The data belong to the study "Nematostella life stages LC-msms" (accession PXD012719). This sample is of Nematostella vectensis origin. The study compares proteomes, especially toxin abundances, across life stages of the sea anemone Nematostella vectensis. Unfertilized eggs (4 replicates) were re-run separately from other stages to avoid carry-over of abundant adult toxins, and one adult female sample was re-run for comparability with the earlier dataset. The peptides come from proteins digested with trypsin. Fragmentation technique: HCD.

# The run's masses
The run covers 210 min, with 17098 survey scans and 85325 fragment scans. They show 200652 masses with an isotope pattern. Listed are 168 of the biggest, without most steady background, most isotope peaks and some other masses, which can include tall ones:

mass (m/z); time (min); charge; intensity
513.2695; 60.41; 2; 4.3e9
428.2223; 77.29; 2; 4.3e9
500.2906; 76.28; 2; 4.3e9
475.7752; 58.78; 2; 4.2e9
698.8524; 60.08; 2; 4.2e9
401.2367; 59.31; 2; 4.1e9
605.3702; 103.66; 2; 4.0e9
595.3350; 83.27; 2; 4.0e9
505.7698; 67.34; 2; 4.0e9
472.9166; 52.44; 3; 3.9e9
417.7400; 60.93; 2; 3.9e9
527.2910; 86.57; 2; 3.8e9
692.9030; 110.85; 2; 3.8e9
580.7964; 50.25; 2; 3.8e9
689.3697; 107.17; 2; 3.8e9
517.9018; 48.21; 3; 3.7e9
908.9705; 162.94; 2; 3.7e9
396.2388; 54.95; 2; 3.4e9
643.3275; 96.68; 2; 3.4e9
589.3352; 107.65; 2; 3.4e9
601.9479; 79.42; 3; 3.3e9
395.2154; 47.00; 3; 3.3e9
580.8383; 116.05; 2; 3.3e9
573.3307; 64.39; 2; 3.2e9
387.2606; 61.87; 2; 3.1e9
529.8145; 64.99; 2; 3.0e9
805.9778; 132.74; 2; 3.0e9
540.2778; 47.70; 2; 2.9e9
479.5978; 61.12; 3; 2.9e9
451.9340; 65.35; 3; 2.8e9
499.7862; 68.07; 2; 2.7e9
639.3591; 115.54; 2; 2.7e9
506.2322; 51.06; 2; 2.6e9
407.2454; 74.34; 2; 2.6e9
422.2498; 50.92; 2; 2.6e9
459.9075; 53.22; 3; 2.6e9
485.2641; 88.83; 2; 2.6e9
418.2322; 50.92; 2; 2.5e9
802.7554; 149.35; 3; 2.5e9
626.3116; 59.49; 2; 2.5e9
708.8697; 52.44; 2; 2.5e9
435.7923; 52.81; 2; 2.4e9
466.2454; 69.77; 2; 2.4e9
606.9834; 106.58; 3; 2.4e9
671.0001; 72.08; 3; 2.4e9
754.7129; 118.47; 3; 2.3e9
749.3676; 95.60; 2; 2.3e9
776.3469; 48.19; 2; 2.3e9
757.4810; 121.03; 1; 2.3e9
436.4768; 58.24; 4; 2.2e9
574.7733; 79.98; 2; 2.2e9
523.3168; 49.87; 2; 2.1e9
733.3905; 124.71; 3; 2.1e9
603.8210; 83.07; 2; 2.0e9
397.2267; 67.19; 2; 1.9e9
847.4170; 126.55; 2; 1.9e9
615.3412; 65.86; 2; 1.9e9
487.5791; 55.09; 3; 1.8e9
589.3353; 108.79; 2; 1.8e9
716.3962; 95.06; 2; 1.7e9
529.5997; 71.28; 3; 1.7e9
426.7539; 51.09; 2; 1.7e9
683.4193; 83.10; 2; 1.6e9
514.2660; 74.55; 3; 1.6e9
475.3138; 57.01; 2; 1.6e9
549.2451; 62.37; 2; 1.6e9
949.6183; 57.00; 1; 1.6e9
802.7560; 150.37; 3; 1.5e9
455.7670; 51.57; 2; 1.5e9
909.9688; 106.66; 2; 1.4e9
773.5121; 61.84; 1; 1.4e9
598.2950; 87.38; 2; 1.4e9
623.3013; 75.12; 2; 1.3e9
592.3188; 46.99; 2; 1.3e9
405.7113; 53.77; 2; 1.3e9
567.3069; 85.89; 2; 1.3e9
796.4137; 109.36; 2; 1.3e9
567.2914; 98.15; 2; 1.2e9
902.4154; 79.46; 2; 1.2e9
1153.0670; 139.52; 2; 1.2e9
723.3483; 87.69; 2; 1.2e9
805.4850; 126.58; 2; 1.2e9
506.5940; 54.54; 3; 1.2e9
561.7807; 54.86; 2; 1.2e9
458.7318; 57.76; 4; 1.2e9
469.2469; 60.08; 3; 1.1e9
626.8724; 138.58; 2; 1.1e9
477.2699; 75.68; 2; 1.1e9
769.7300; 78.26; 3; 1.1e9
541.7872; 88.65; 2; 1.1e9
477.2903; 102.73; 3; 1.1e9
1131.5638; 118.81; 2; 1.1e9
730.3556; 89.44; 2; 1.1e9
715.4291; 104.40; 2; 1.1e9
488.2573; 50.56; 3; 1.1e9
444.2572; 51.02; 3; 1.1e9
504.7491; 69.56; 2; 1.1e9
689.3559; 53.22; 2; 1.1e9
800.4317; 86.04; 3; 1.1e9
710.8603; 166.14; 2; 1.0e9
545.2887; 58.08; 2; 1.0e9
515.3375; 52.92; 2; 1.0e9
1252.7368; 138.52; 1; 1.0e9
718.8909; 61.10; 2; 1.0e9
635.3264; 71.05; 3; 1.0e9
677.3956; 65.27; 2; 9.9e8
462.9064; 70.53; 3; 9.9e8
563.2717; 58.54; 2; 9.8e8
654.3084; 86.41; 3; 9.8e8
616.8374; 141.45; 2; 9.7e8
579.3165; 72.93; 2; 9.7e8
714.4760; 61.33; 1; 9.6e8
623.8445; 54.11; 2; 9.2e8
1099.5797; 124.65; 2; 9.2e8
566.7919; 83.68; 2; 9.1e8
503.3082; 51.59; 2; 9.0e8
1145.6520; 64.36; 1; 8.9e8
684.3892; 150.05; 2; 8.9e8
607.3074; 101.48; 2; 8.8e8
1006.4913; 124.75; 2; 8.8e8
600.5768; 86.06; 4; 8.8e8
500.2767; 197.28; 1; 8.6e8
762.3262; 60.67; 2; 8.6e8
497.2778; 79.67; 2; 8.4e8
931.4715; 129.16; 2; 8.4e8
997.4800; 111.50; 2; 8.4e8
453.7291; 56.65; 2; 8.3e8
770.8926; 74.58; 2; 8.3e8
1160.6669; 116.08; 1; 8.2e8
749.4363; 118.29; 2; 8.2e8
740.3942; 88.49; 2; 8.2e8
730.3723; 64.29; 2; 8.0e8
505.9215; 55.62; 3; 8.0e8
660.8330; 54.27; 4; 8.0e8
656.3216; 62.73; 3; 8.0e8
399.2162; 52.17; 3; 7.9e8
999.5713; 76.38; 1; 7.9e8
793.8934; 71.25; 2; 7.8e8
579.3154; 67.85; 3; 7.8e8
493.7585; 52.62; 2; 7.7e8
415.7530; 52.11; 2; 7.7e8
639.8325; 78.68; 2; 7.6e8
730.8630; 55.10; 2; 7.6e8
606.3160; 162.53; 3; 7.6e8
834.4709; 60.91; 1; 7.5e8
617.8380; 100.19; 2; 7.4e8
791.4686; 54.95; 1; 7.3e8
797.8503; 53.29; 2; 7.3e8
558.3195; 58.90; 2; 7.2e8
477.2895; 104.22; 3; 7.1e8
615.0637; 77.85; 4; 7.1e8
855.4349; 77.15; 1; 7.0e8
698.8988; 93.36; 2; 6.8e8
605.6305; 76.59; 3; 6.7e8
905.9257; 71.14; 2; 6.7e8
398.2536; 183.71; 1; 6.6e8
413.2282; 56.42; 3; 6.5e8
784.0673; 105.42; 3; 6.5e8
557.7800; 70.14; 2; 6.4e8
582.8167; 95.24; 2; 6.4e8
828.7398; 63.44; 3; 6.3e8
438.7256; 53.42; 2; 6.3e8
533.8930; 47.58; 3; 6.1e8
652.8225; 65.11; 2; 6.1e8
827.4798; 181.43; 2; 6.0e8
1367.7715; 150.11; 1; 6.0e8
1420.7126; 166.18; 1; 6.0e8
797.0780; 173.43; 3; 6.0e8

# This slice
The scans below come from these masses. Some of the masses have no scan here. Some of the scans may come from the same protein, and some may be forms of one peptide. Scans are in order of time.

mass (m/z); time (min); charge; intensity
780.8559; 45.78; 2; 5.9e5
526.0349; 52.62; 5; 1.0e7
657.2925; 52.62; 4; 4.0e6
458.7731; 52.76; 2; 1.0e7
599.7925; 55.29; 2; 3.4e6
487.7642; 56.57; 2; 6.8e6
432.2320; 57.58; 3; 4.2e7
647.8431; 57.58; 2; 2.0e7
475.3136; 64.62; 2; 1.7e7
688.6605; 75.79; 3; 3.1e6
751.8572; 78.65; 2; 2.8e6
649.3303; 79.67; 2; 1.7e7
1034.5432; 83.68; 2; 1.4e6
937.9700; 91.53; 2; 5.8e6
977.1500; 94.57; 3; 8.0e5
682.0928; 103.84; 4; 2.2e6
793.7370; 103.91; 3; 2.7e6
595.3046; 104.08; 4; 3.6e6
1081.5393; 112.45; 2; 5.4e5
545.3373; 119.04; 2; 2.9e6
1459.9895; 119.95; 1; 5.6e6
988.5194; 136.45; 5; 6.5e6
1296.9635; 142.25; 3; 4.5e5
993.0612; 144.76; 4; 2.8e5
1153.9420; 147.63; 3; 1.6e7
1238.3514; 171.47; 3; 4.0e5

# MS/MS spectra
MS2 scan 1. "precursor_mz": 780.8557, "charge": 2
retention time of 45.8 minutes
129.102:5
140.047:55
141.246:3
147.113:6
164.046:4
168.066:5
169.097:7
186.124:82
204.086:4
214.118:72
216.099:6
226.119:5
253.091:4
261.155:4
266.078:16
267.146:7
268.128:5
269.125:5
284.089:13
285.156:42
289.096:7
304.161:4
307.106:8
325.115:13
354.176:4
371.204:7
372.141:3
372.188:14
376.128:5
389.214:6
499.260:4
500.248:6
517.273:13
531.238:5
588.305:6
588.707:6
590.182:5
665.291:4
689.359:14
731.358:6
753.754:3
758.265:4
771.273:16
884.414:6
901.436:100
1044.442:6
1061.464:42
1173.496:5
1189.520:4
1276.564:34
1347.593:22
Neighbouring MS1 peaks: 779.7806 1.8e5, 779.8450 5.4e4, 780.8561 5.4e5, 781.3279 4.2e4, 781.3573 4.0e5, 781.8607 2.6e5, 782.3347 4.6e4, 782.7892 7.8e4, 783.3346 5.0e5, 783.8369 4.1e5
Peak identities: {"y1 +K": 147.113, "y2 +N": 261.155, "y3 +Q": 389.214, "y4 +Q": 517.273, "y5 +A": 588.305, "y6 +T": 689.359, "y8 +PD": 901.436, "y9 +C(+57.02)": 1061.464, "y9 2+": 531.238, "y10 +Q": 1189.520, "y11 +S": 1276.564, "y12 +A": 1347.593, "b2 +NV": 214.118, "b3 +A": 285.156, "b4 +S": 372.188, "b5 +Q": 500.248, "b10": 1044.442, "y1-H2O": 129.102, "y3-H2O": 371.204, "y4-H2O": 499.260, "y8-NH3": 884.414, "y12-H2O 2+": 665.291, "b3-H2O": 267.146, "b3-NH3": 268.128, "b4-H2O": 354.176, "a2": 186.124, "internal-SQ": 216.099, "internal-QC(+57.02)": 289.096, "internal-SQC(+57.02)": 376.128}
Assignment: NVASQC(+57.02)PDTAQQNK
Estimated probability: 99%
Lower-ranked matches: none close

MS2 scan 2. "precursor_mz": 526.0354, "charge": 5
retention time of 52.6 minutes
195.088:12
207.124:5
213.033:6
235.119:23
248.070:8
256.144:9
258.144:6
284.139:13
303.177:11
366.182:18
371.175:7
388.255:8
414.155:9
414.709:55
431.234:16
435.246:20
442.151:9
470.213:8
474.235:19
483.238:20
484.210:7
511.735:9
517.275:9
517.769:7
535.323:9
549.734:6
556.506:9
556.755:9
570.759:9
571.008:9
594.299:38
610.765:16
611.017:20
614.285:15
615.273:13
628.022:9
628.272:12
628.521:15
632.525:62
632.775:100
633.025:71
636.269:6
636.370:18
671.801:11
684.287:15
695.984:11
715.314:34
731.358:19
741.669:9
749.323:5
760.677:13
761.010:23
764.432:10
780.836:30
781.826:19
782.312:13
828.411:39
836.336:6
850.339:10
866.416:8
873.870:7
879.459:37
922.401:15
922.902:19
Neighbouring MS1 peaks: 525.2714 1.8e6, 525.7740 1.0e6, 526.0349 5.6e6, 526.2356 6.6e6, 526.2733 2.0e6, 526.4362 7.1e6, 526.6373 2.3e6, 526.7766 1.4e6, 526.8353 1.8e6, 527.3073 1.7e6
Peak identities: {"y3 +AGR": 303.177, "y4 +Q": 431.234, "y5 +Y": 594.299, "y6 +H": 731.358, "y6 2+": 366.182, "y7 +P": 828.411, "y7 2+": 414.709, "y8 2+ +H": 483.238, "y10 2+ +FD": 614.285, "y11 2+ +D": 671.801, "y12 2+ +S": 715.314, "y13 2+ +M": 780.836, "y14 2+ +W": 873.870, "y15 2+ +P": 922.401, "y15 3+": 615.273, "y18 3+ +GGK": 695.984, "y19 3+ +H": 741.669, "y20 3+ +G": 760.677, "internal-SC(+57.02)GH": 442.151, "y20 3+ isotope": 761.010, "y15 2+ isotope": 922.902}
Assignment: VSC(+57.02)GHGGKPWMSDFDHPHYQAGR
Estimated probability: 99%
Lower-ranked matches: none close

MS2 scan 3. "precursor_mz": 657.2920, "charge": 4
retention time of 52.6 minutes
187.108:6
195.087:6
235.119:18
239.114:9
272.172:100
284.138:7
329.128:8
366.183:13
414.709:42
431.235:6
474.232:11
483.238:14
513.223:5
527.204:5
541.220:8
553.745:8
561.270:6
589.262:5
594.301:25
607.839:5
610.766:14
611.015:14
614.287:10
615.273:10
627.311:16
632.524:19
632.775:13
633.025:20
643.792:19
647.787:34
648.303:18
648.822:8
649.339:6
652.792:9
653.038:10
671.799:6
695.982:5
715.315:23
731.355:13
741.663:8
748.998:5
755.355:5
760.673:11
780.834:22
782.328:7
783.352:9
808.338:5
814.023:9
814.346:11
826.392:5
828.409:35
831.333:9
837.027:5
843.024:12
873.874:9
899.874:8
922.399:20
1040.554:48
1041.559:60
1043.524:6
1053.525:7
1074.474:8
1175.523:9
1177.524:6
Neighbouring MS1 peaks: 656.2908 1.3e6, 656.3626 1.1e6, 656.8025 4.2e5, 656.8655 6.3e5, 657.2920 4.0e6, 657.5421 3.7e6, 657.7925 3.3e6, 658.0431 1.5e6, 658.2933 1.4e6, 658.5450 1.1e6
The same neutral mass as scan 2, at another charge and at about the same time. Shared peaks include scan 2's y12 2+, y13 2+, y14 2+, y15 2+, y15 3+, y18 3+, y19 3+ and y20 3+.
Peak identities: {"y4": 431.235, "y5 +Y": 594.301, "y6 +H": 731.355, "y6 2+": 366.183, "y7 +P": 828.409, "y7 2+": 414.709, "y8 2+ +H": 483.238, "y10 2+ +FD": 614.287, "y11 2+ +D": 671.799, "y12 2+ +S": 715.315, "y13 2+ +M": 780.834, "y14 2+ +W": 873.874, "y15 2+ +P": 922.399, "y15 3+": 615.273, "y18 3+ +GGK": 695.982, "y19 3+ +H": 741.663, "y20 3+ +G": 760.673, "y21 3+ +C(+57.02)": 814.023, "y21 4+": 610.766, "y22 3+ +S": 843.024, "y22 4+": 632.524, "b2 +VS": 187.108, "b5 +C(+57.02)GH": 541.220, "b8 +GGK": 783.352, "b16 2+": 899.874, "b3-H2O": 329.128, "a5": 513.223, "prec-H2O 4+": 652.792, "prec-NH3 4+": 653.038, "y21 4+ isotope": 611.015, "y22 4+ isotope": 632.775, "y22 4+ 2nd isotope": 633.025}
Assignment: VSC(+57.02)GHGGKPWMSDFDHPHYQAGR
Estimated probability: 99%
Lower-ranked matches: none close

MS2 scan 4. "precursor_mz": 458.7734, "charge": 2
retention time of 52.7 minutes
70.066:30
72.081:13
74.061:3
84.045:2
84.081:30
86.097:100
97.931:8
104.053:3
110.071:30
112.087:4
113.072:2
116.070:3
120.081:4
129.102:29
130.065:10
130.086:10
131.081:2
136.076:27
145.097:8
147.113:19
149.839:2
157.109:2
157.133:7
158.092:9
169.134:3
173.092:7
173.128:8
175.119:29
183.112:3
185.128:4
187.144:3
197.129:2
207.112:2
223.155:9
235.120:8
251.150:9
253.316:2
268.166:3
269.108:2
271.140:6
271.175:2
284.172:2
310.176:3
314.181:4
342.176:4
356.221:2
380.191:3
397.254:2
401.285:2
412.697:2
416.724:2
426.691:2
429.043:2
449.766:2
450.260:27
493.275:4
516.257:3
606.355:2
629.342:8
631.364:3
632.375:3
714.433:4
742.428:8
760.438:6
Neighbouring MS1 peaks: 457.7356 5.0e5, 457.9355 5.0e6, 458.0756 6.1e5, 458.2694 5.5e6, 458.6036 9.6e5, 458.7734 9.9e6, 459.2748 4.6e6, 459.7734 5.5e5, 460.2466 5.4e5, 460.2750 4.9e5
Peak identities: {"y1 +R": 175.119, "y3 +LL": 401.285, "y6 +VME": 760.438, "b4": 516.257, "b5 +L": 629.342, "b6 +L": 742.428, "y1-H2O": 157.109, "y1-NH3": 158.092, "y2-NH3": 271.175, "a6": 714.433, "prec-H2O 2+": 449.766, "prec-NH3 2+": 450.260, "V immonium": 72.081, "E-H2O immonium": 84.045, "L/I immonium": 86.097, "M immonium": 104.053, "R-NH3 immonium": 112.087}
Assignment: RVMELLR
Estimated probability: 85%
Lower-ranked matches: something else (15%)

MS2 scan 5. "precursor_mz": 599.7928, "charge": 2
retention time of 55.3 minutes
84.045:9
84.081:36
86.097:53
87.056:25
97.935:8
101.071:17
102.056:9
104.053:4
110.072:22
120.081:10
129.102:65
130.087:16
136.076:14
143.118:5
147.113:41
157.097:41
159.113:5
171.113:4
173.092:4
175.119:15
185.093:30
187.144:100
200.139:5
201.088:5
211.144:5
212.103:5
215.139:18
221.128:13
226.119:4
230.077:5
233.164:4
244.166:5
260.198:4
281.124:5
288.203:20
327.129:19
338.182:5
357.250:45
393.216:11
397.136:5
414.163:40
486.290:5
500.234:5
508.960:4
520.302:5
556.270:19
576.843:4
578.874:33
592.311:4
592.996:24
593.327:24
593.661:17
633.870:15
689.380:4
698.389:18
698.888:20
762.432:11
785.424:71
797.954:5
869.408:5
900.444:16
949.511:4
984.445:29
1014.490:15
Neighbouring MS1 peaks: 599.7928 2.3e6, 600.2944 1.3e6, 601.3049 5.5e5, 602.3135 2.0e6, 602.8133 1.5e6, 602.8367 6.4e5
Peak identities: {"y1 +K": 147.113, "y2 +L": 260.198, "y3 +P": 357.250, "y4 +E": 486.290, "y7 +PAM": 785.424, "y7 2+": 393.216, "y8 +D": 900.444, "y9 +N": 1014.490, "y10 2+ +P": 556.270, "b2 +SP": 185.093, "b4 +ND": 414.163, "y1-H2O": 129.102, "y1-NH3": 130.087, "b3-H2O": 281.124, "b4-NH3": 397.136, "a2": 157.097, "internal-PND": 327.129, "E-H2O immonium": 84.045, "K-NH3 immonium": 84.081, "L/I immonium": 86.097, "N immonium": 87.056, "E immonium": 102.056, "M immonium": 104.053}
Assignment: SPNDPAMEPLK
Estimated probability: 99%
Lower-ranked matches: none close

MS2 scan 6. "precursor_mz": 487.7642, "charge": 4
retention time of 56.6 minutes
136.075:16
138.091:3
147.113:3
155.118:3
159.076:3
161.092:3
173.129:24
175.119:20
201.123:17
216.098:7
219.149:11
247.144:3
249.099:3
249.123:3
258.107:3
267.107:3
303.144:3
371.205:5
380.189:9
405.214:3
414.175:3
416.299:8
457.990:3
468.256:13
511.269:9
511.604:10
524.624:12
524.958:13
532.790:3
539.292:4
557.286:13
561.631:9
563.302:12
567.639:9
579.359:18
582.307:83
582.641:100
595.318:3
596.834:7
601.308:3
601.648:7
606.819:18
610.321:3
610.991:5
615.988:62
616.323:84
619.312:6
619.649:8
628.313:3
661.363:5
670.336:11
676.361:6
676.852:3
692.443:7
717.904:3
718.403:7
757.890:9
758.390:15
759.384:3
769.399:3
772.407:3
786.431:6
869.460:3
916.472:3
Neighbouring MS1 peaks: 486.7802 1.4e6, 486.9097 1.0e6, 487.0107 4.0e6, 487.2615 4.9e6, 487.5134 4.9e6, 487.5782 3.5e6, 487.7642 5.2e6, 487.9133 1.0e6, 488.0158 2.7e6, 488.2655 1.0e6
Peak identities: {"y1 +R": 175.119, "y3 +IK": 416.299, "y4 +Y": 579.359, "y5 +L": 692.443, "y8 2+ +NEE": 532.790, "y9 2+ +K": 596.834, "y10 2+ +E": 661.363, "y11 2+ +I": 717.904, "y12 2+ +H": 786.431, "y12 3+": 524.624, "y13 3+ +E": 567.639, "b2 +VF": 247.144, "b10 2+": 628.313, "a2": 219.149, "Y immonium": 136.075, "y12 3+ isotope": 524.958, "y11 2+ isotope": 718.403}
Assignment: VFEHIEKNEELYIKR selected as M+1
Estimated probability: 99%
Lower-ranked matches: none close

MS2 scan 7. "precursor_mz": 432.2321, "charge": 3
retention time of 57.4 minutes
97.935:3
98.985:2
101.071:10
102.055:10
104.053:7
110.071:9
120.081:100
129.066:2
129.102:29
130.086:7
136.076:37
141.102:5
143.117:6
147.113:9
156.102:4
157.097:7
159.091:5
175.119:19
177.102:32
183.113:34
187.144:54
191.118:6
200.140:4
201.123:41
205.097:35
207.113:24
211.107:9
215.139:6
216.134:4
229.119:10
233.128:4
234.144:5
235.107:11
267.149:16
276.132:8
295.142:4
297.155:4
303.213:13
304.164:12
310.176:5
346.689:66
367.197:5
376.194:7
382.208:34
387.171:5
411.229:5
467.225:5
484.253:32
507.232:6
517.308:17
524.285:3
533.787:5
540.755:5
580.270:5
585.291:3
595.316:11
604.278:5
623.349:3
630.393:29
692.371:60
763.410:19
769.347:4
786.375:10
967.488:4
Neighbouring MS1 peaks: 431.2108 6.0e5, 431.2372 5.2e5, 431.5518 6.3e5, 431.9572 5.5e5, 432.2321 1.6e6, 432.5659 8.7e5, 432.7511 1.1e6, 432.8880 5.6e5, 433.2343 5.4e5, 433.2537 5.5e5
Peak identities: {"y1 +R": 175.119, "y2 +K": 303.213, "y4 +YE": 595.316, "y5 +P": 692.371, "y5 2+": 346.689, "y6 +A": 763.410, "y6 2+": 382.208, "y8 2+ +GF": 484.253, "y9 2+ +V": 533.787, "b2 +EV": 229.119, "b2-H2O": 211.107, "b3-H2O": 310.176, "b4-H2O": 367.197, "a1": 102.055, "a2": 201.123, "internal-VG-CO": 129.102, "internal-VG": 157.097, "internal-GF-CO": 177.102, "internal-GF": 205.097, "internal-GFA": 276.132, "internal-VGF": 304.164, "F immonium": 120.081, "Y immonium": 136.076}
Assignment: EVVGFAPYEKR
Estimated probability: 99%
Lower-ranked matches: none close

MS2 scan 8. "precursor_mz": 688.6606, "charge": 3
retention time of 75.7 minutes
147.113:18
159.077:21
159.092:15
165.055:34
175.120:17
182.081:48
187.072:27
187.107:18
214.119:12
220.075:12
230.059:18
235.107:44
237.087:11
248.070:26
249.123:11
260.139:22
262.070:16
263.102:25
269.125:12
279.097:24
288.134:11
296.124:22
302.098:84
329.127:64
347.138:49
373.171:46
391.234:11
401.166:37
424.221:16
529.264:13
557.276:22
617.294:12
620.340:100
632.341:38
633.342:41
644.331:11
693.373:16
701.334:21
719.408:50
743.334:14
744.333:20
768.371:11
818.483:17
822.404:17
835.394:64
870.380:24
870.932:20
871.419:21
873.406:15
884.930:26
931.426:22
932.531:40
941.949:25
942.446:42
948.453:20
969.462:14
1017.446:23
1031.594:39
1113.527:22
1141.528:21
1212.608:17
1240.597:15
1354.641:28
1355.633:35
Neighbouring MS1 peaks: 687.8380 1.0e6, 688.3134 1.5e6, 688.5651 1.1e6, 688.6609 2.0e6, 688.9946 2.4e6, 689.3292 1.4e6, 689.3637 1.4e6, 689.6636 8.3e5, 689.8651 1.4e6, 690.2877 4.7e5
Peak identities: {"y1 +Y": 182.081, "y2 +N": 296.124, "y8": 948.453, "b2 +GE": 187.072, "b3 +D": 302.098, "b4 +V": 401.166, "b5 +K": 529.264, "b8 +PDE": 870.380, "b9 +F": 1017.446, "b12 2+ +VER": 701.334, "b15 2+ +PGN": 835.394, "b16 2+ +V": 884.930, "b17 2+ +N": 941.949, "y2-NH3": 279.097, "y8-NH3": 931.426, "a2": 159.077, "a4": 373.171, "internal-PGN": 269.125, "b17 2+ isotope": 942.446}
Assignment: GEDVKPDEFVERPGNVNY
Estimated probability: 99%
Lower-ranked matches: none close
Looks chimeric with: C(+57.02)SVVNVVPVNYK [z=2] - y1 147.113, b2 248.070, b3 347.138, y3 424.221, y5 620.340, y6 719.408, y9 1031.594

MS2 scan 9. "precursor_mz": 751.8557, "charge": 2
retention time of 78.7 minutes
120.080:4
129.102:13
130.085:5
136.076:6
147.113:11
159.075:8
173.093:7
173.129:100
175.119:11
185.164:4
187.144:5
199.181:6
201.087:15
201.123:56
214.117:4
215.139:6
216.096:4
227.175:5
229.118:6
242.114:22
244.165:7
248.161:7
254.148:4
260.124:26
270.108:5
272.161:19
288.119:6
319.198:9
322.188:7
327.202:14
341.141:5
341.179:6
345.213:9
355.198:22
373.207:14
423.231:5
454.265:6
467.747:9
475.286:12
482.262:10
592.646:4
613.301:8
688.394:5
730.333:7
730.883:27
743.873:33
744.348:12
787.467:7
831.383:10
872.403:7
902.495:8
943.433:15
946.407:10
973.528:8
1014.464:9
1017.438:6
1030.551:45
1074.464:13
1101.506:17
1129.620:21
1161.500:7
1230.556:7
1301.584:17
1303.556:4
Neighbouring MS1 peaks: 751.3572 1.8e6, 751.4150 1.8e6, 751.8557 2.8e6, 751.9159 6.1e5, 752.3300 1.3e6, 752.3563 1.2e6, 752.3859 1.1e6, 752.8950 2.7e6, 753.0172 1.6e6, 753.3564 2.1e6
Peak identities: {"y1 +K": 147.113, "y2 +T": 248.161, "y3 +A": 319.198, "y4 +Y": 482.262, "y5 +M": 613.301, "y6 +M": 744.348, "y7 +Q": 872.403, "y8 +A": 943.433, "y9 +A": 1014.464, "y10 +S": 1101.506, "y11 +E": 1230.556, "y12 +A": 1301.584, "b2 +TV": 201.123, "b3 +A": 272.161, "y1-H2O": 129.102, "y1-NH3": 130.085, "b3-H2O": 254.148, "a2": 173.129, "a3": 244.165, "internal-SA": 159.075, "internal-AT": 173.093, "internal-AE": 201.087, "internal-AES-H2O": 270.108, "internal-AES": 288.119, "Y immonium": 136.076}
Assignment: TVAESAAQMMYATK selected as M+1
Estimated probability: 99%
Lower-ranked matches: none close

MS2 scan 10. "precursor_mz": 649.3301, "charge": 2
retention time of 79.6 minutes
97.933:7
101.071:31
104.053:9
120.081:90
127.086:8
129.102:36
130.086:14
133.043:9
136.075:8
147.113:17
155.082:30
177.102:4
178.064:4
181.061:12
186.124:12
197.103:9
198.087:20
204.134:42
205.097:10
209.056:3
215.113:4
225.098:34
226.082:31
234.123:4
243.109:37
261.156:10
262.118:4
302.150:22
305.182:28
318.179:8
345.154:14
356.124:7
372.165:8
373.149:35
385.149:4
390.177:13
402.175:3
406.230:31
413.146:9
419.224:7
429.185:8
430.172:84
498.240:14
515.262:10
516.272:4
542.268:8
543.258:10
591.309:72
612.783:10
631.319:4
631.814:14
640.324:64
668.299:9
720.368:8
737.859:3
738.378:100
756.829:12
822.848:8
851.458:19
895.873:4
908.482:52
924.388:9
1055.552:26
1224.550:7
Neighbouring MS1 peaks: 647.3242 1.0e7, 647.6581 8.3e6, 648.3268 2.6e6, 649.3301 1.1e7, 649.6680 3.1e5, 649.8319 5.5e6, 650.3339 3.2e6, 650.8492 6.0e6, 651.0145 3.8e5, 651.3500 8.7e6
Peak identities: {"y1 +K": 147.113, "y2 +G": 204.134, "y3 +T": 305.182, "y4 +T": 406.230, "y6 +GQ": 591.309, "y7 +F": 738.378, "y8 +L": 851.458, "y9 +G": 908.482, "y10 +F": 1055.552, "b2 +QN": 243.109, "b3 +F": 390.177, "y1-H2O": 129.102, "y1-NH3": 130.086, "y2-H2O": 186.124, "y7-H2O": 720.368, "b2-H2O": 225.098, "b2-NH3": 226.082, "b3-H2O": 372.165, "b3-NH3": 373.149, "b4-H2O": 429.185, "b4-NH3": 430.172, "b5-H2O": 542.268, "b5-NH3": 543.258, "a1": 101.071, "a2": 215.113, "prec-H2O 2+": 640.324, "internal-FG-CO": 177.102, "internal-FG": 205.097, "internal-NF-CO": 234.123, "internal-NF": 262.118, "internal-FGL": 318.179, "F immonium": 120.081}
Assignment: QNFGLFGQTTGK
Estimated probability: 99%
Lower-ranked matches: none close

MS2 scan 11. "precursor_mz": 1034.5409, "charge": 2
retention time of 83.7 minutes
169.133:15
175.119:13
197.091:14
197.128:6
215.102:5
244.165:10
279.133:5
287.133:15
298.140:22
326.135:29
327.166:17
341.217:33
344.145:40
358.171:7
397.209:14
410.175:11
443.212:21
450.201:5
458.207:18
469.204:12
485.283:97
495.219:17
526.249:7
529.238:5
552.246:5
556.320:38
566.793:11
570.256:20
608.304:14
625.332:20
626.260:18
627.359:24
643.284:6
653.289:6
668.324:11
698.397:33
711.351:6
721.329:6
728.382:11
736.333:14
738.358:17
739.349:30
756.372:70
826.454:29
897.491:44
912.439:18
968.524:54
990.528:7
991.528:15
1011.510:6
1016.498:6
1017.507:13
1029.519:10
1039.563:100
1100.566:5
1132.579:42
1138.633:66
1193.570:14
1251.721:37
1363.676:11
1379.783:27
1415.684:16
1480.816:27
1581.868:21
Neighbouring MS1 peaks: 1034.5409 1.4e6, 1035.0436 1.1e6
Peak identities: {"y1 +R": 175.119, "y4 +PVN": 485.283, "y5 +A": 556.320, "y6 +A": 627.359, "y7 +A": 698.397, "y8 +Q": 826.454, "y9 +A": 897.491, "y10 +A": 968.524, "y11 +A": 1039.563, "y12 +V": 1138.633, "y13 +L": 1251.721, "y14 +Q": 1379.783, "y15 +T": 1480.816, "y16 +T": 1581.868, "b10": 1029.519, "b11 +A": 1100.566, "b5-H2O": 469.204, "b6-H2O": 570.256, "b9-H2O": 912.439, "b10-H2O": 1011.510, "internal-PV-CO": 169.133, "internal-PV": 197.128, "internal-TGQ": 287.133, "internal-QLV": 341.217, "internal-ATGQ": 358.171}
Assignment: EATGQTTQLVAAAQAAAPVNR
Estimated probability: 99%
Lower-ranked matches: none close

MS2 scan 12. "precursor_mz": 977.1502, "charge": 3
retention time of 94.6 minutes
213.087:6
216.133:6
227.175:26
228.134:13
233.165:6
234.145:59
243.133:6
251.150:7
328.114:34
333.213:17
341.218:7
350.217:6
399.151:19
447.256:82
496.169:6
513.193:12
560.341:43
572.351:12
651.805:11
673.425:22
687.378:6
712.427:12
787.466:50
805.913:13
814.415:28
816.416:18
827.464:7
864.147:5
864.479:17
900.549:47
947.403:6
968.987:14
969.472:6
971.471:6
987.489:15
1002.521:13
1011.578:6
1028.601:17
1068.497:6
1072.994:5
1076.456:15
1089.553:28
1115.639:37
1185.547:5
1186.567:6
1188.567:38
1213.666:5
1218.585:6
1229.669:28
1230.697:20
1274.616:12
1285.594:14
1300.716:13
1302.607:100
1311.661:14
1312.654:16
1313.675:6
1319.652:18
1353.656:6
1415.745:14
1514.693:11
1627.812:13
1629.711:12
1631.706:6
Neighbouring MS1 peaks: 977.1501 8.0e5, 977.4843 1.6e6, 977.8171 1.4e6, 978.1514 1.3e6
Peak identities: {"y2 +SK": 234.145, "y3 +V": 333.213, "y4 +N": 447.256, "y5 +I": 560.341, "y6 +L": 673.425, "y7 +N": 787.466, "y8 +L": 900.549, "y9 +Q": 1028.601, "y10 +S": 1115.639, "y11 +N": 1229.669, "y12 +A": 1300.716, "y13 +D": 1415.745, "y15 +PD": 1627.812, "y15 2+": 814.415, "b2 +LL": 227.175, "b6": 712.427, "b7 +D": 827.464, "b8 +C(+57.02)": 987.489, "b10 +SN": 1188.567, "b11 +N": 1302.607, "b11 2+": 651.805, "b13 +PD": 1514.693, "b14 +D": 1629.711, "b21 2+": 1185.547, "y2-H2O": 216.133, "y9-NH3": 1011.578, "y15-NH3 2+": 805.913, "b8-H2O": 969.472, "b11-NH3": 1285.594, "a11": 1274.616, "prec-NH3 3+": 971.471, "internal-PD": 213.087, "internal-LN": 228.134, "internal-LE": 243.133, "internal-PDD": 328.114, "internal-LNL": 341.218, "internal-PDDA": 399.151, "internal-PDDAN": 513.193}
Assignment: LLESLRDC(+57.02)SNNPDDANSQLNLINVSK
Estimated probability: 99%
Lower-ranked matches: none close

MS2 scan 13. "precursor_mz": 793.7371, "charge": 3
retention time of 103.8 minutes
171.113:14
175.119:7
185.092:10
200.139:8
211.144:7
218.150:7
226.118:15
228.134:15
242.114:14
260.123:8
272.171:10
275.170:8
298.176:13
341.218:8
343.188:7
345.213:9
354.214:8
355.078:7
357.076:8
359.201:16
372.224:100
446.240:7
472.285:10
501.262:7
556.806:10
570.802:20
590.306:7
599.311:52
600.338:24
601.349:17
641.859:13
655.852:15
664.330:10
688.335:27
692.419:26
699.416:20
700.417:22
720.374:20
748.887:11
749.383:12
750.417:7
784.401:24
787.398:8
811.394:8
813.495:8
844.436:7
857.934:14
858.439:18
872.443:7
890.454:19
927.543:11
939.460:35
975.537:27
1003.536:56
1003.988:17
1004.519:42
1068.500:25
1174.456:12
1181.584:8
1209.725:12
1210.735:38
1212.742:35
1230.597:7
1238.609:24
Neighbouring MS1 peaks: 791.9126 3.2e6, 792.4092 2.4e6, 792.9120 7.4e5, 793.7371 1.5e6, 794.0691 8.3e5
Peak identities: {"y2 +AK": 218.150, "y3 +G": 275.170, "y4 +P": 372.224, "y5 +E": 501.262, "y6 +Y": 664.330, "y7 +F": 811.394, "y9 +GA": 939.460, "y10 +E": 1068.500, "y11 +I": 1181.584, "y12 +G": 1238.609, "y13 2+ +H": 688.335, "b2 +WR": 343.188, "b7": 890.454, "b8 +I": 1003.536, "b9 2+ +H": 570.802, "b10 2+ +G": 599.311, "b11 2+ +I": 655.852, "b12 2+ +E": 720.374, "b13 2+ +G": 748.887, "b14 2+ +A": 784.401, "b15 2+ +F": 857.934, "b17 2+ +YE": 1003.988, "y2-H2O": 200.139, "y4-H2O": 354.214, "b7-H2O": 872.443, "b10-H2O 2+": 590.306, "a8": 975.537, "prec-H2O 3+": 787.398, "internal-GI": 171.113, "internal-PS": 185.092, "internal-PGA": 226.118, "internal-PSL": 298.176, "b13 2+ isotope": 749.383, "b15 2+ isotope": 858.439}
Assignment: WRYPSLSIHGIEGAFYEPGAK selected as M+1
Estimated probability: 99%
Lower-ranked matches: none close

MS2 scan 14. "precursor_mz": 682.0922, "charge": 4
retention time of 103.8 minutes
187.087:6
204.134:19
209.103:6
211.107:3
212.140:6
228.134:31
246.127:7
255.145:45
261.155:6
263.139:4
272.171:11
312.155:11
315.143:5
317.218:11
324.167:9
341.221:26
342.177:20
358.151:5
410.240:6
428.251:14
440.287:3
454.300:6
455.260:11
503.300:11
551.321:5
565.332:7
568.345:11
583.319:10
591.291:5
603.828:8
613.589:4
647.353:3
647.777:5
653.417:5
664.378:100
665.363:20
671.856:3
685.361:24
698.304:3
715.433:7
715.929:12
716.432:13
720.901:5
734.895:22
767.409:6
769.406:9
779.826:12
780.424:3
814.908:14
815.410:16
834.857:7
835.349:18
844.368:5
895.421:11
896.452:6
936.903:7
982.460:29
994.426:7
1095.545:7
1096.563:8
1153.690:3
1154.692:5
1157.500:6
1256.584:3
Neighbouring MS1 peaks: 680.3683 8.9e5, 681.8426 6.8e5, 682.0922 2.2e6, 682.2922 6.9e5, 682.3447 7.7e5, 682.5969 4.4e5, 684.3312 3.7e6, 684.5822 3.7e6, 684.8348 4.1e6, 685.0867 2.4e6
Peak identities: {"y2 +GK": 204.134, "y3 +L": 317.218, "y4 +W": 503.300, "y7 +DNY": 895.421, "y8 +S": 982.460, "y9 +I": 1095.545, "b6": 767.409, "b10 2+": 603.828, "b11 2+ +Y": 685.361, "b12 2+ +V": 734.895, "b13 2+ +C(+57.02)": 814.908, "b4-H2O": 455.260, "b4-H2O 2+": 228.134, "internal-PVD": 312.155, "b13 2+ isotope": 815.410}
Assignment: KKDTFFKPVDYVC(+57.02)ISDNYWLGK selected as M+2
Estimated probability: 90%
Lower-ranked matches: none close

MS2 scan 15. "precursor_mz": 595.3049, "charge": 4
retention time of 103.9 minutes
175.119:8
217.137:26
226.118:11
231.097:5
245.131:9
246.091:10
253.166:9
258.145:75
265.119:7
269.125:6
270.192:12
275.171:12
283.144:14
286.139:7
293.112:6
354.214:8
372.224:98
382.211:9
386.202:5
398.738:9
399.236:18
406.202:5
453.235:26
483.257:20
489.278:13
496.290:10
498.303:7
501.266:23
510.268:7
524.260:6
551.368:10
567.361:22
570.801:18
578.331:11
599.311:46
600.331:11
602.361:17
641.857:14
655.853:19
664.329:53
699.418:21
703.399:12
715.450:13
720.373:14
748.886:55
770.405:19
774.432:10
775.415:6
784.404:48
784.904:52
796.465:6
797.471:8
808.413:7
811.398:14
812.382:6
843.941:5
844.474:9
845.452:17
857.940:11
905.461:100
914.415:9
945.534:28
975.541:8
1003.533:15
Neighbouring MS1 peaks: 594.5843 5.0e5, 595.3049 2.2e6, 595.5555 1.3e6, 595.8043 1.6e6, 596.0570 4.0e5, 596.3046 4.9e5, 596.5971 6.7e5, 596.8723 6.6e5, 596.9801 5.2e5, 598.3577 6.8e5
Peak identities: {"y3 +GAK": 275.171, "y4 +P": 372.224, "y5 +E": 501.266, "y6 +Y": 664.329, "y7 +F": 811.398, "y7 2+": 406.202, "b8": 1003.533, "b9 2+ +H": 570.801, "b10 2+ +G": 599.311, "b11 2+ +I": 655.853, "b12 2+ +E": 720.373, "b13 2+ +G": 748.886, "b14 2+ +A": 784.404, "b15 2+ +F": 857.940, "y3-NH3": 258.145, "y4-H2O": 354.214, "y5-H2O": 483.257, "a8": 975.541, "internal-PGA": 226.118, "internal-YE-CO": 265.119, "internal-YE": 293.112, "b14 2+ isotope": 784.904}
Assignment: WRYPSLSIHGIEGAFYEPGAK
Estimated probability: 99%
Lower-ranked matches: none close

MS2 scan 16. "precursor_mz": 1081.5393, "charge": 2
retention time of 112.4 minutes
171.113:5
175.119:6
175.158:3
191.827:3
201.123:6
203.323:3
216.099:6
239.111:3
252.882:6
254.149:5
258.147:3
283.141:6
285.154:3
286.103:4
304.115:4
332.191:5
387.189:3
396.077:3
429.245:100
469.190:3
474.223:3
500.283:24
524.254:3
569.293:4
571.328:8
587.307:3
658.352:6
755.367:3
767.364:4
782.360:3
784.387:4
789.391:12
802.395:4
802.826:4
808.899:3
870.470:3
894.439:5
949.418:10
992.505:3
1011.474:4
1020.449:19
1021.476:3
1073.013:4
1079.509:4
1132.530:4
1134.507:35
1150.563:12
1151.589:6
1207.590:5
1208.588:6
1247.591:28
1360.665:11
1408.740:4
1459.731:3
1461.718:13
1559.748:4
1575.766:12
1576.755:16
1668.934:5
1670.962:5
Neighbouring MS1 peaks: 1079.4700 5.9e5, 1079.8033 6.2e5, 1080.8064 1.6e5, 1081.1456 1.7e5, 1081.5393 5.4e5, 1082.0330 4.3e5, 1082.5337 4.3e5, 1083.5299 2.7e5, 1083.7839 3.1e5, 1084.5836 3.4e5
Peak identities: {"y3 +GQK": 332.191, "y4 +P": 429.245, "y5 +A": 500.283, "y6 +A": 571.328, "y7 +S": 658.352, "y8 +M": 789.391, "y9 +C(+57.02)": 949.418, "y10 +A": 1020.449, "y11 +N": 1134.507, "y12 +L": 1247.591, "y13 +L": 1360.665, "y14 +T": 1461.718, "y15 +N": 1575.766, "b2 +AV": 171.113, "b4 +TD": 387.189, "b5 +S": 474.223, "b6 +I": 587.307, "b8 +NT": 802.395, "y2-NH3": 258.147, "b3-H2O": 254.149, "b6-H2O": 569.293, "b8-H2O": 784.387, "prec-NH3 2+": 1073.013, "internal-VT": 201.123, "internal-NT": 216.099, "internal-PGQ": 283.141, "internal-TDS-H2O": 286.103, "internal-TDS": 304.115}
Assignment: AVTDSINTLLNAC(+57.02)MSAAPGQK
Estimated probability: 90%
Lower-ranked matches: none close

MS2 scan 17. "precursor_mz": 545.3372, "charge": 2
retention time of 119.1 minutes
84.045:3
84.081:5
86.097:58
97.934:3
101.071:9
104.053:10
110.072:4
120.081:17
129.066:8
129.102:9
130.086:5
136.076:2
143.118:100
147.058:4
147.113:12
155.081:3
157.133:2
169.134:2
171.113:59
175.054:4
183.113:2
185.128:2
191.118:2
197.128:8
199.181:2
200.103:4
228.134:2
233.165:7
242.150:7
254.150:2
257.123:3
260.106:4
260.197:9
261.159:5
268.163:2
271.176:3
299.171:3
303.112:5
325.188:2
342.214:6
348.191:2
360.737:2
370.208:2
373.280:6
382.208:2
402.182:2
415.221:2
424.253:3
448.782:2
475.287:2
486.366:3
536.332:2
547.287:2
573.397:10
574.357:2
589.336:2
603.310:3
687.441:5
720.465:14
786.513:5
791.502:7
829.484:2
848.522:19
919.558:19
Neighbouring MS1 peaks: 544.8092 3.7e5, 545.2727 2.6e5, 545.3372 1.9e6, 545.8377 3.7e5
Peak identities: {"y1 +K": 147.113, "y2 +L": 260.197, "y3 +L": 373.280, "y4 +L": 486.366, "y5 +S": 573.397, "y6 +F": 720.465, "y6 2+": 360.737, "y7 +A": 791.502, "y8 +G": 848.522, "y9 +A": 919.558, "b2 +GL": 171.113, "b3 +A": 242.150, "b4 +G": 299.171, "b5 +A": 370.208, "y1-H2O": 129.102, "y1-NH3": 130.086, "a2": 143.118, "a4": 271.176, "a5": 342.214, "prec-H2O 2+": 536.332, "internal-AG-CO": 101.071, "internal-AG": 129.066, "internal-LA-CO": 157.133, "internal-LA": 185.128, "internal-AGA": 200.103, "internal-FSL": 348.191, "K-NH3 immonium": 84.081, "L/I immonium": 86.097, "F immonium": 120.081}
Assignment: GLAGAFSLLLK
Estimated probability: 99%
Lower-ranked matches: none close

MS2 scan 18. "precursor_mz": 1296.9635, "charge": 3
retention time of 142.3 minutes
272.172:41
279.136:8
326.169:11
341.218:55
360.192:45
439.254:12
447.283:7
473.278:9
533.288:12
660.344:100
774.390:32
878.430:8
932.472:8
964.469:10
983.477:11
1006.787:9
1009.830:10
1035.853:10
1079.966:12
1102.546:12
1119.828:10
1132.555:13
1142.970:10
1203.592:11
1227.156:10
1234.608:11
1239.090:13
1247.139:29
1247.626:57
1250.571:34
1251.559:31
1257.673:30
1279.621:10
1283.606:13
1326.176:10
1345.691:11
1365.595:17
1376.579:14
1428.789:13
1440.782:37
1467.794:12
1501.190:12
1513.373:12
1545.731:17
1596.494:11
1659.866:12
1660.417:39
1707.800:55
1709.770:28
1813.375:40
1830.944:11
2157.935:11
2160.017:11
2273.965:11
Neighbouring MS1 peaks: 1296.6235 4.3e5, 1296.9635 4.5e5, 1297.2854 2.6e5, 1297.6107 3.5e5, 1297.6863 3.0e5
Peak identities: {"y2 +PR": 272.172, "y6": 660.344, "y7 +N": 774.390, "y11": 1250.571, "y12 +D": 1365.595, "y19": 2157.935, "y30 2+": 1707.800, "b3 +VYP": 360.192, "b4 +I": 473.278, "internal-IPD": 326.169, "internal-IPDL": 439.254}
Assignment: VYPIPDLLILADKYDPYTC(+57.02)SALDC(+57.02)QSTNPGSFPR selected as M+2
Estimated probability: 60%
Lower-ranked matches: something else (40%)

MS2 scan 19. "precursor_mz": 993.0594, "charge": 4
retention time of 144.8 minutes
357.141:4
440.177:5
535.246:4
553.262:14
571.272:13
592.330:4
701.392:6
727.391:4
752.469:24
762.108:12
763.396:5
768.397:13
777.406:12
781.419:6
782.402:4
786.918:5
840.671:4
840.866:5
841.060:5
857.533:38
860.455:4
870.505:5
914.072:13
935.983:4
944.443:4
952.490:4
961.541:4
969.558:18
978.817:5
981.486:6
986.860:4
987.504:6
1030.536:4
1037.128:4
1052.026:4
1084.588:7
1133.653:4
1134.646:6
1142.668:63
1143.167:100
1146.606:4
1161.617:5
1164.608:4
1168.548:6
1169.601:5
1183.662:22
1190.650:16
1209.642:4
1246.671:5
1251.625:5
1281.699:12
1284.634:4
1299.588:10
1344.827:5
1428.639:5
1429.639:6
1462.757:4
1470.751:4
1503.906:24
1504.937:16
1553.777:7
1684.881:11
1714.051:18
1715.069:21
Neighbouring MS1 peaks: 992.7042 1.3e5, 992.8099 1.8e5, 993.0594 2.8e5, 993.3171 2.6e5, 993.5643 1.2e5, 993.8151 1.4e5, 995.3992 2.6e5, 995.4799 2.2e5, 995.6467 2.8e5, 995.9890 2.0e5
Peak identities: {"y7": 701.392, "y15": 1503.906, "y15 2+": 752.469, "y17 +PL": 1714.051, "y17 2+": 857.533, "y18 2+ +L": 914.072, "y23 2+": 1142.668, "y23 3+": 762.108, "b8": 870.505, "b9 +V": 969.558, "b10 +D": 1084.588, "b11 +V": 1183.662, "b11 2+": 592.330, "b14 +GTE": 1470.751, "b16 +TL": 1684.881, "b25 2+": 1281.699, "y23-H2O 2+": 1133.653, "b15-H2O": 1553.777, "b15-H2O 2+": 777.406, "internal-PDGS": 357.141, "internal-PDGSTL": 571.272, "y23 2+ isotope": 1143.167}
Assignment: KLGTEVELVDVGTETLPDGSTLPLPPVLLGILGSNPAKK selected as M+1
Estimated probability: 90%
Lower-ranked matches: none close

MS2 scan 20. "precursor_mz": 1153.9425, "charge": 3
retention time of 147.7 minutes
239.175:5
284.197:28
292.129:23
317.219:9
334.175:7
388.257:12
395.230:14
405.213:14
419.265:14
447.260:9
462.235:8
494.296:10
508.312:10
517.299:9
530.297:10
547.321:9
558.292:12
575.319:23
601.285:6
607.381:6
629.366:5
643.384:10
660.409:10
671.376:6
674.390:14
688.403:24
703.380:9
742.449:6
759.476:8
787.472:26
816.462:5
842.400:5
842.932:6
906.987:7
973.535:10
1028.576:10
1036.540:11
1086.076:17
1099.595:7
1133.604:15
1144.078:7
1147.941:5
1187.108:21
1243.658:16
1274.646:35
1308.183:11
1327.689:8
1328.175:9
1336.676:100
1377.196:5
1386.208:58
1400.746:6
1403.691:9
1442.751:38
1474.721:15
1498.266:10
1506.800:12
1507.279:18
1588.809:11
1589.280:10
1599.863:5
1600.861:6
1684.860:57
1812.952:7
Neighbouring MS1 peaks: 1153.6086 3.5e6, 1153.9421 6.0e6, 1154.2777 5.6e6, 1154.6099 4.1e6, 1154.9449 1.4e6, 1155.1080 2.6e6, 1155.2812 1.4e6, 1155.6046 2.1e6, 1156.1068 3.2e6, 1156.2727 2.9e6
Peak identities: none made
Assignment: unidentified

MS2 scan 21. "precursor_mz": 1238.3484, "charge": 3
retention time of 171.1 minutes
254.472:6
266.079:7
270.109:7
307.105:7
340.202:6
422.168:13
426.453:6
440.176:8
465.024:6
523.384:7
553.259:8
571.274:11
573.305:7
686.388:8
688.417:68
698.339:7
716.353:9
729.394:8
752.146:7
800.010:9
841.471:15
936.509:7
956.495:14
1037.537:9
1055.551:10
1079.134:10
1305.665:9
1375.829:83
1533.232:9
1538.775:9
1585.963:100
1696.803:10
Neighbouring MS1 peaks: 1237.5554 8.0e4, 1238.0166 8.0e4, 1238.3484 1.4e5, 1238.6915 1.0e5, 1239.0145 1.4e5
Peak identities: {"y6": 573.305, "y7 +L": 686.388, "y14": 1375.829, "y14 2+": 688.417, "y16 +PL": 1585.963, "b8": 841.471, "b9 +D": 956.495, "b10 +V": 1055.551, "b10-H2O": 1037.537, "b15-H2O": 1538.775, "internal-PDG": 270.109, "internal-PDGSTL": 571.274}
Assignment: LGTEVELVDVGTETLPDGSTLPLPPVLLGILGSNPAK selected as M+1
Estimated probability: 60%
Lower-ranked matches: something else (40%)

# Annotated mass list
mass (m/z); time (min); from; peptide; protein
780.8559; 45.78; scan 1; NVASQC(+57.02)PDTAQQNK; Talin (A7RL15)
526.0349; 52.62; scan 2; VSC(+57.02)GHGGKPWMSDFDHPHYQAGR; Peptidase M20 dimerisation domain-containing protein (A7RZC0)
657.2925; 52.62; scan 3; VSC(+57.02)GHGGKPWMSDFDHPHYQAGR; Peptidase M20 dimerisation domain-containing protein (A7RZC0)
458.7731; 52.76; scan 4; RVMELLR; 60S ribosomal protein L36 (A7SNU0)
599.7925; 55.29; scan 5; SPNDPAMEPLK; Talin (A7RL15)
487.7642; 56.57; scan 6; VFEHIEKNEELYIKR selected as M+1; Peptidase M20 dimerisation domain-containing protein (A7RZC0)
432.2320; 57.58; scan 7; EVVGFAPYEKR; 60S ribosomal protein L36 (A7SNU0)
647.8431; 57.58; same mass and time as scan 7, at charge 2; EVVGFAPYEKR; 60S ribosomal protein L36 (A7SNU0)
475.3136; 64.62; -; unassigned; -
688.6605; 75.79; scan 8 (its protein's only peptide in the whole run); GEDVKPDEFVERPGNVNY; MARVEL domain-containing protein (A7SKT4) (rests on one peptide)
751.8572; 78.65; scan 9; TVAESAAQMMYATK selected as M+1; Talin (A7RL15)
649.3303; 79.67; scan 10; QNFGLFGQTTGK; small monomeric GTPase (A7RS05)
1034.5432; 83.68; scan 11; EATGQTTQLVAAAQAAAPVNR; Talin (A7RL15)
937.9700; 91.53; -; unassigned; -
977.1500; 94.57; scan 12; LLESLRDC(+57.02)SNNPDDANSQLNLINVSK; Talin (A7RL15)
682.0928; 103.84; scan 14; KKDTFFKPVDYVC(+57.02)ISDNYWLGK selected as M+2; Peptidase M20 dimerisation domain-containing protein (A7RZC0)
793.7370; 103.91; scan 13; WRYPSLSIHGIEGAFYEPGAK selected as M+1; Peptidase M20 dimerisation domain-containing protein (A7RZC0)
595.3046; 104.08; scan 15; WRYPSLSIHGIEGAFYEPGAK; Peptidase M20 dimerisation domain-containing protein (A7RZC0)
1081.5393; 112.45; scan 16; AVTDSINTLLNAC(+57.02)MSAAPGQK; Talin (A7RL15)
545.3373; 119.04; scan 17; GLAGAFSLLLK; Talin (A7RL15)
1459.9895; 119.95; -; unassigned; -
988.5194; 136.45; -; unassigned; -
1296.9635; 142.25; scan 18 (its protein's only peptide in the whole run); VYPIPDLLILADKYDPYTC(+57.02)SALDC(+57.02)QSTNPGSFPR selected as M+2 (uncertain); DNA polymerase epsilon subunit (A7S7Y2), if the peptide is right (rests on one peptide)
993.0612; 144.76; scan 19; KLGTEVELVDVGTETLPDGSTLPLPPVLLGILGSNPAKK selected as M+1; Peptidase M20 dimerisation domain-containing protein (A7RZC0)
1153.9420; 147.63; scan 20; unassigned; -
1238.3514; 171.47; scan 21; LGTEVELVDVGTETLPDGSTLPLPPVLLGILGSNPAK selected as M+1 (uncertain); Peptidase M20 dimerisation domain-containing protein (A7RZC0), if the peptide is right

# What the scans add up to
- Scans 1, 5, 9, 11, 12, 16 and 17: 7 peptides of Talin (NEMVEDRAFT_v1g159935, A7RL15). These scans cover residues 627-637, 704-717, 940-960, 982-1007, 1357-1377, 1783-1796 and 2125-2135 of its 2506 residues.
- Scans 2, 3, 6, 13, 14, 15 and 19: 5 peptides of Peptidase M20 dimerisation domain-containing protein (NEMVEDRAFT_v1g183701, A7RZC0). These scans cover residues 9-23, 56-94, 182-203, 311-331 and 378-400 of its 476 residues. Scan 21 may belong here too.
- Scans 4 and 7: 2 peptides of 60S ribosomal protein L36 (NEMVEDRAFT_v1g191823, A7SNU0). These scans cover residues 46-62 of its 106 residues.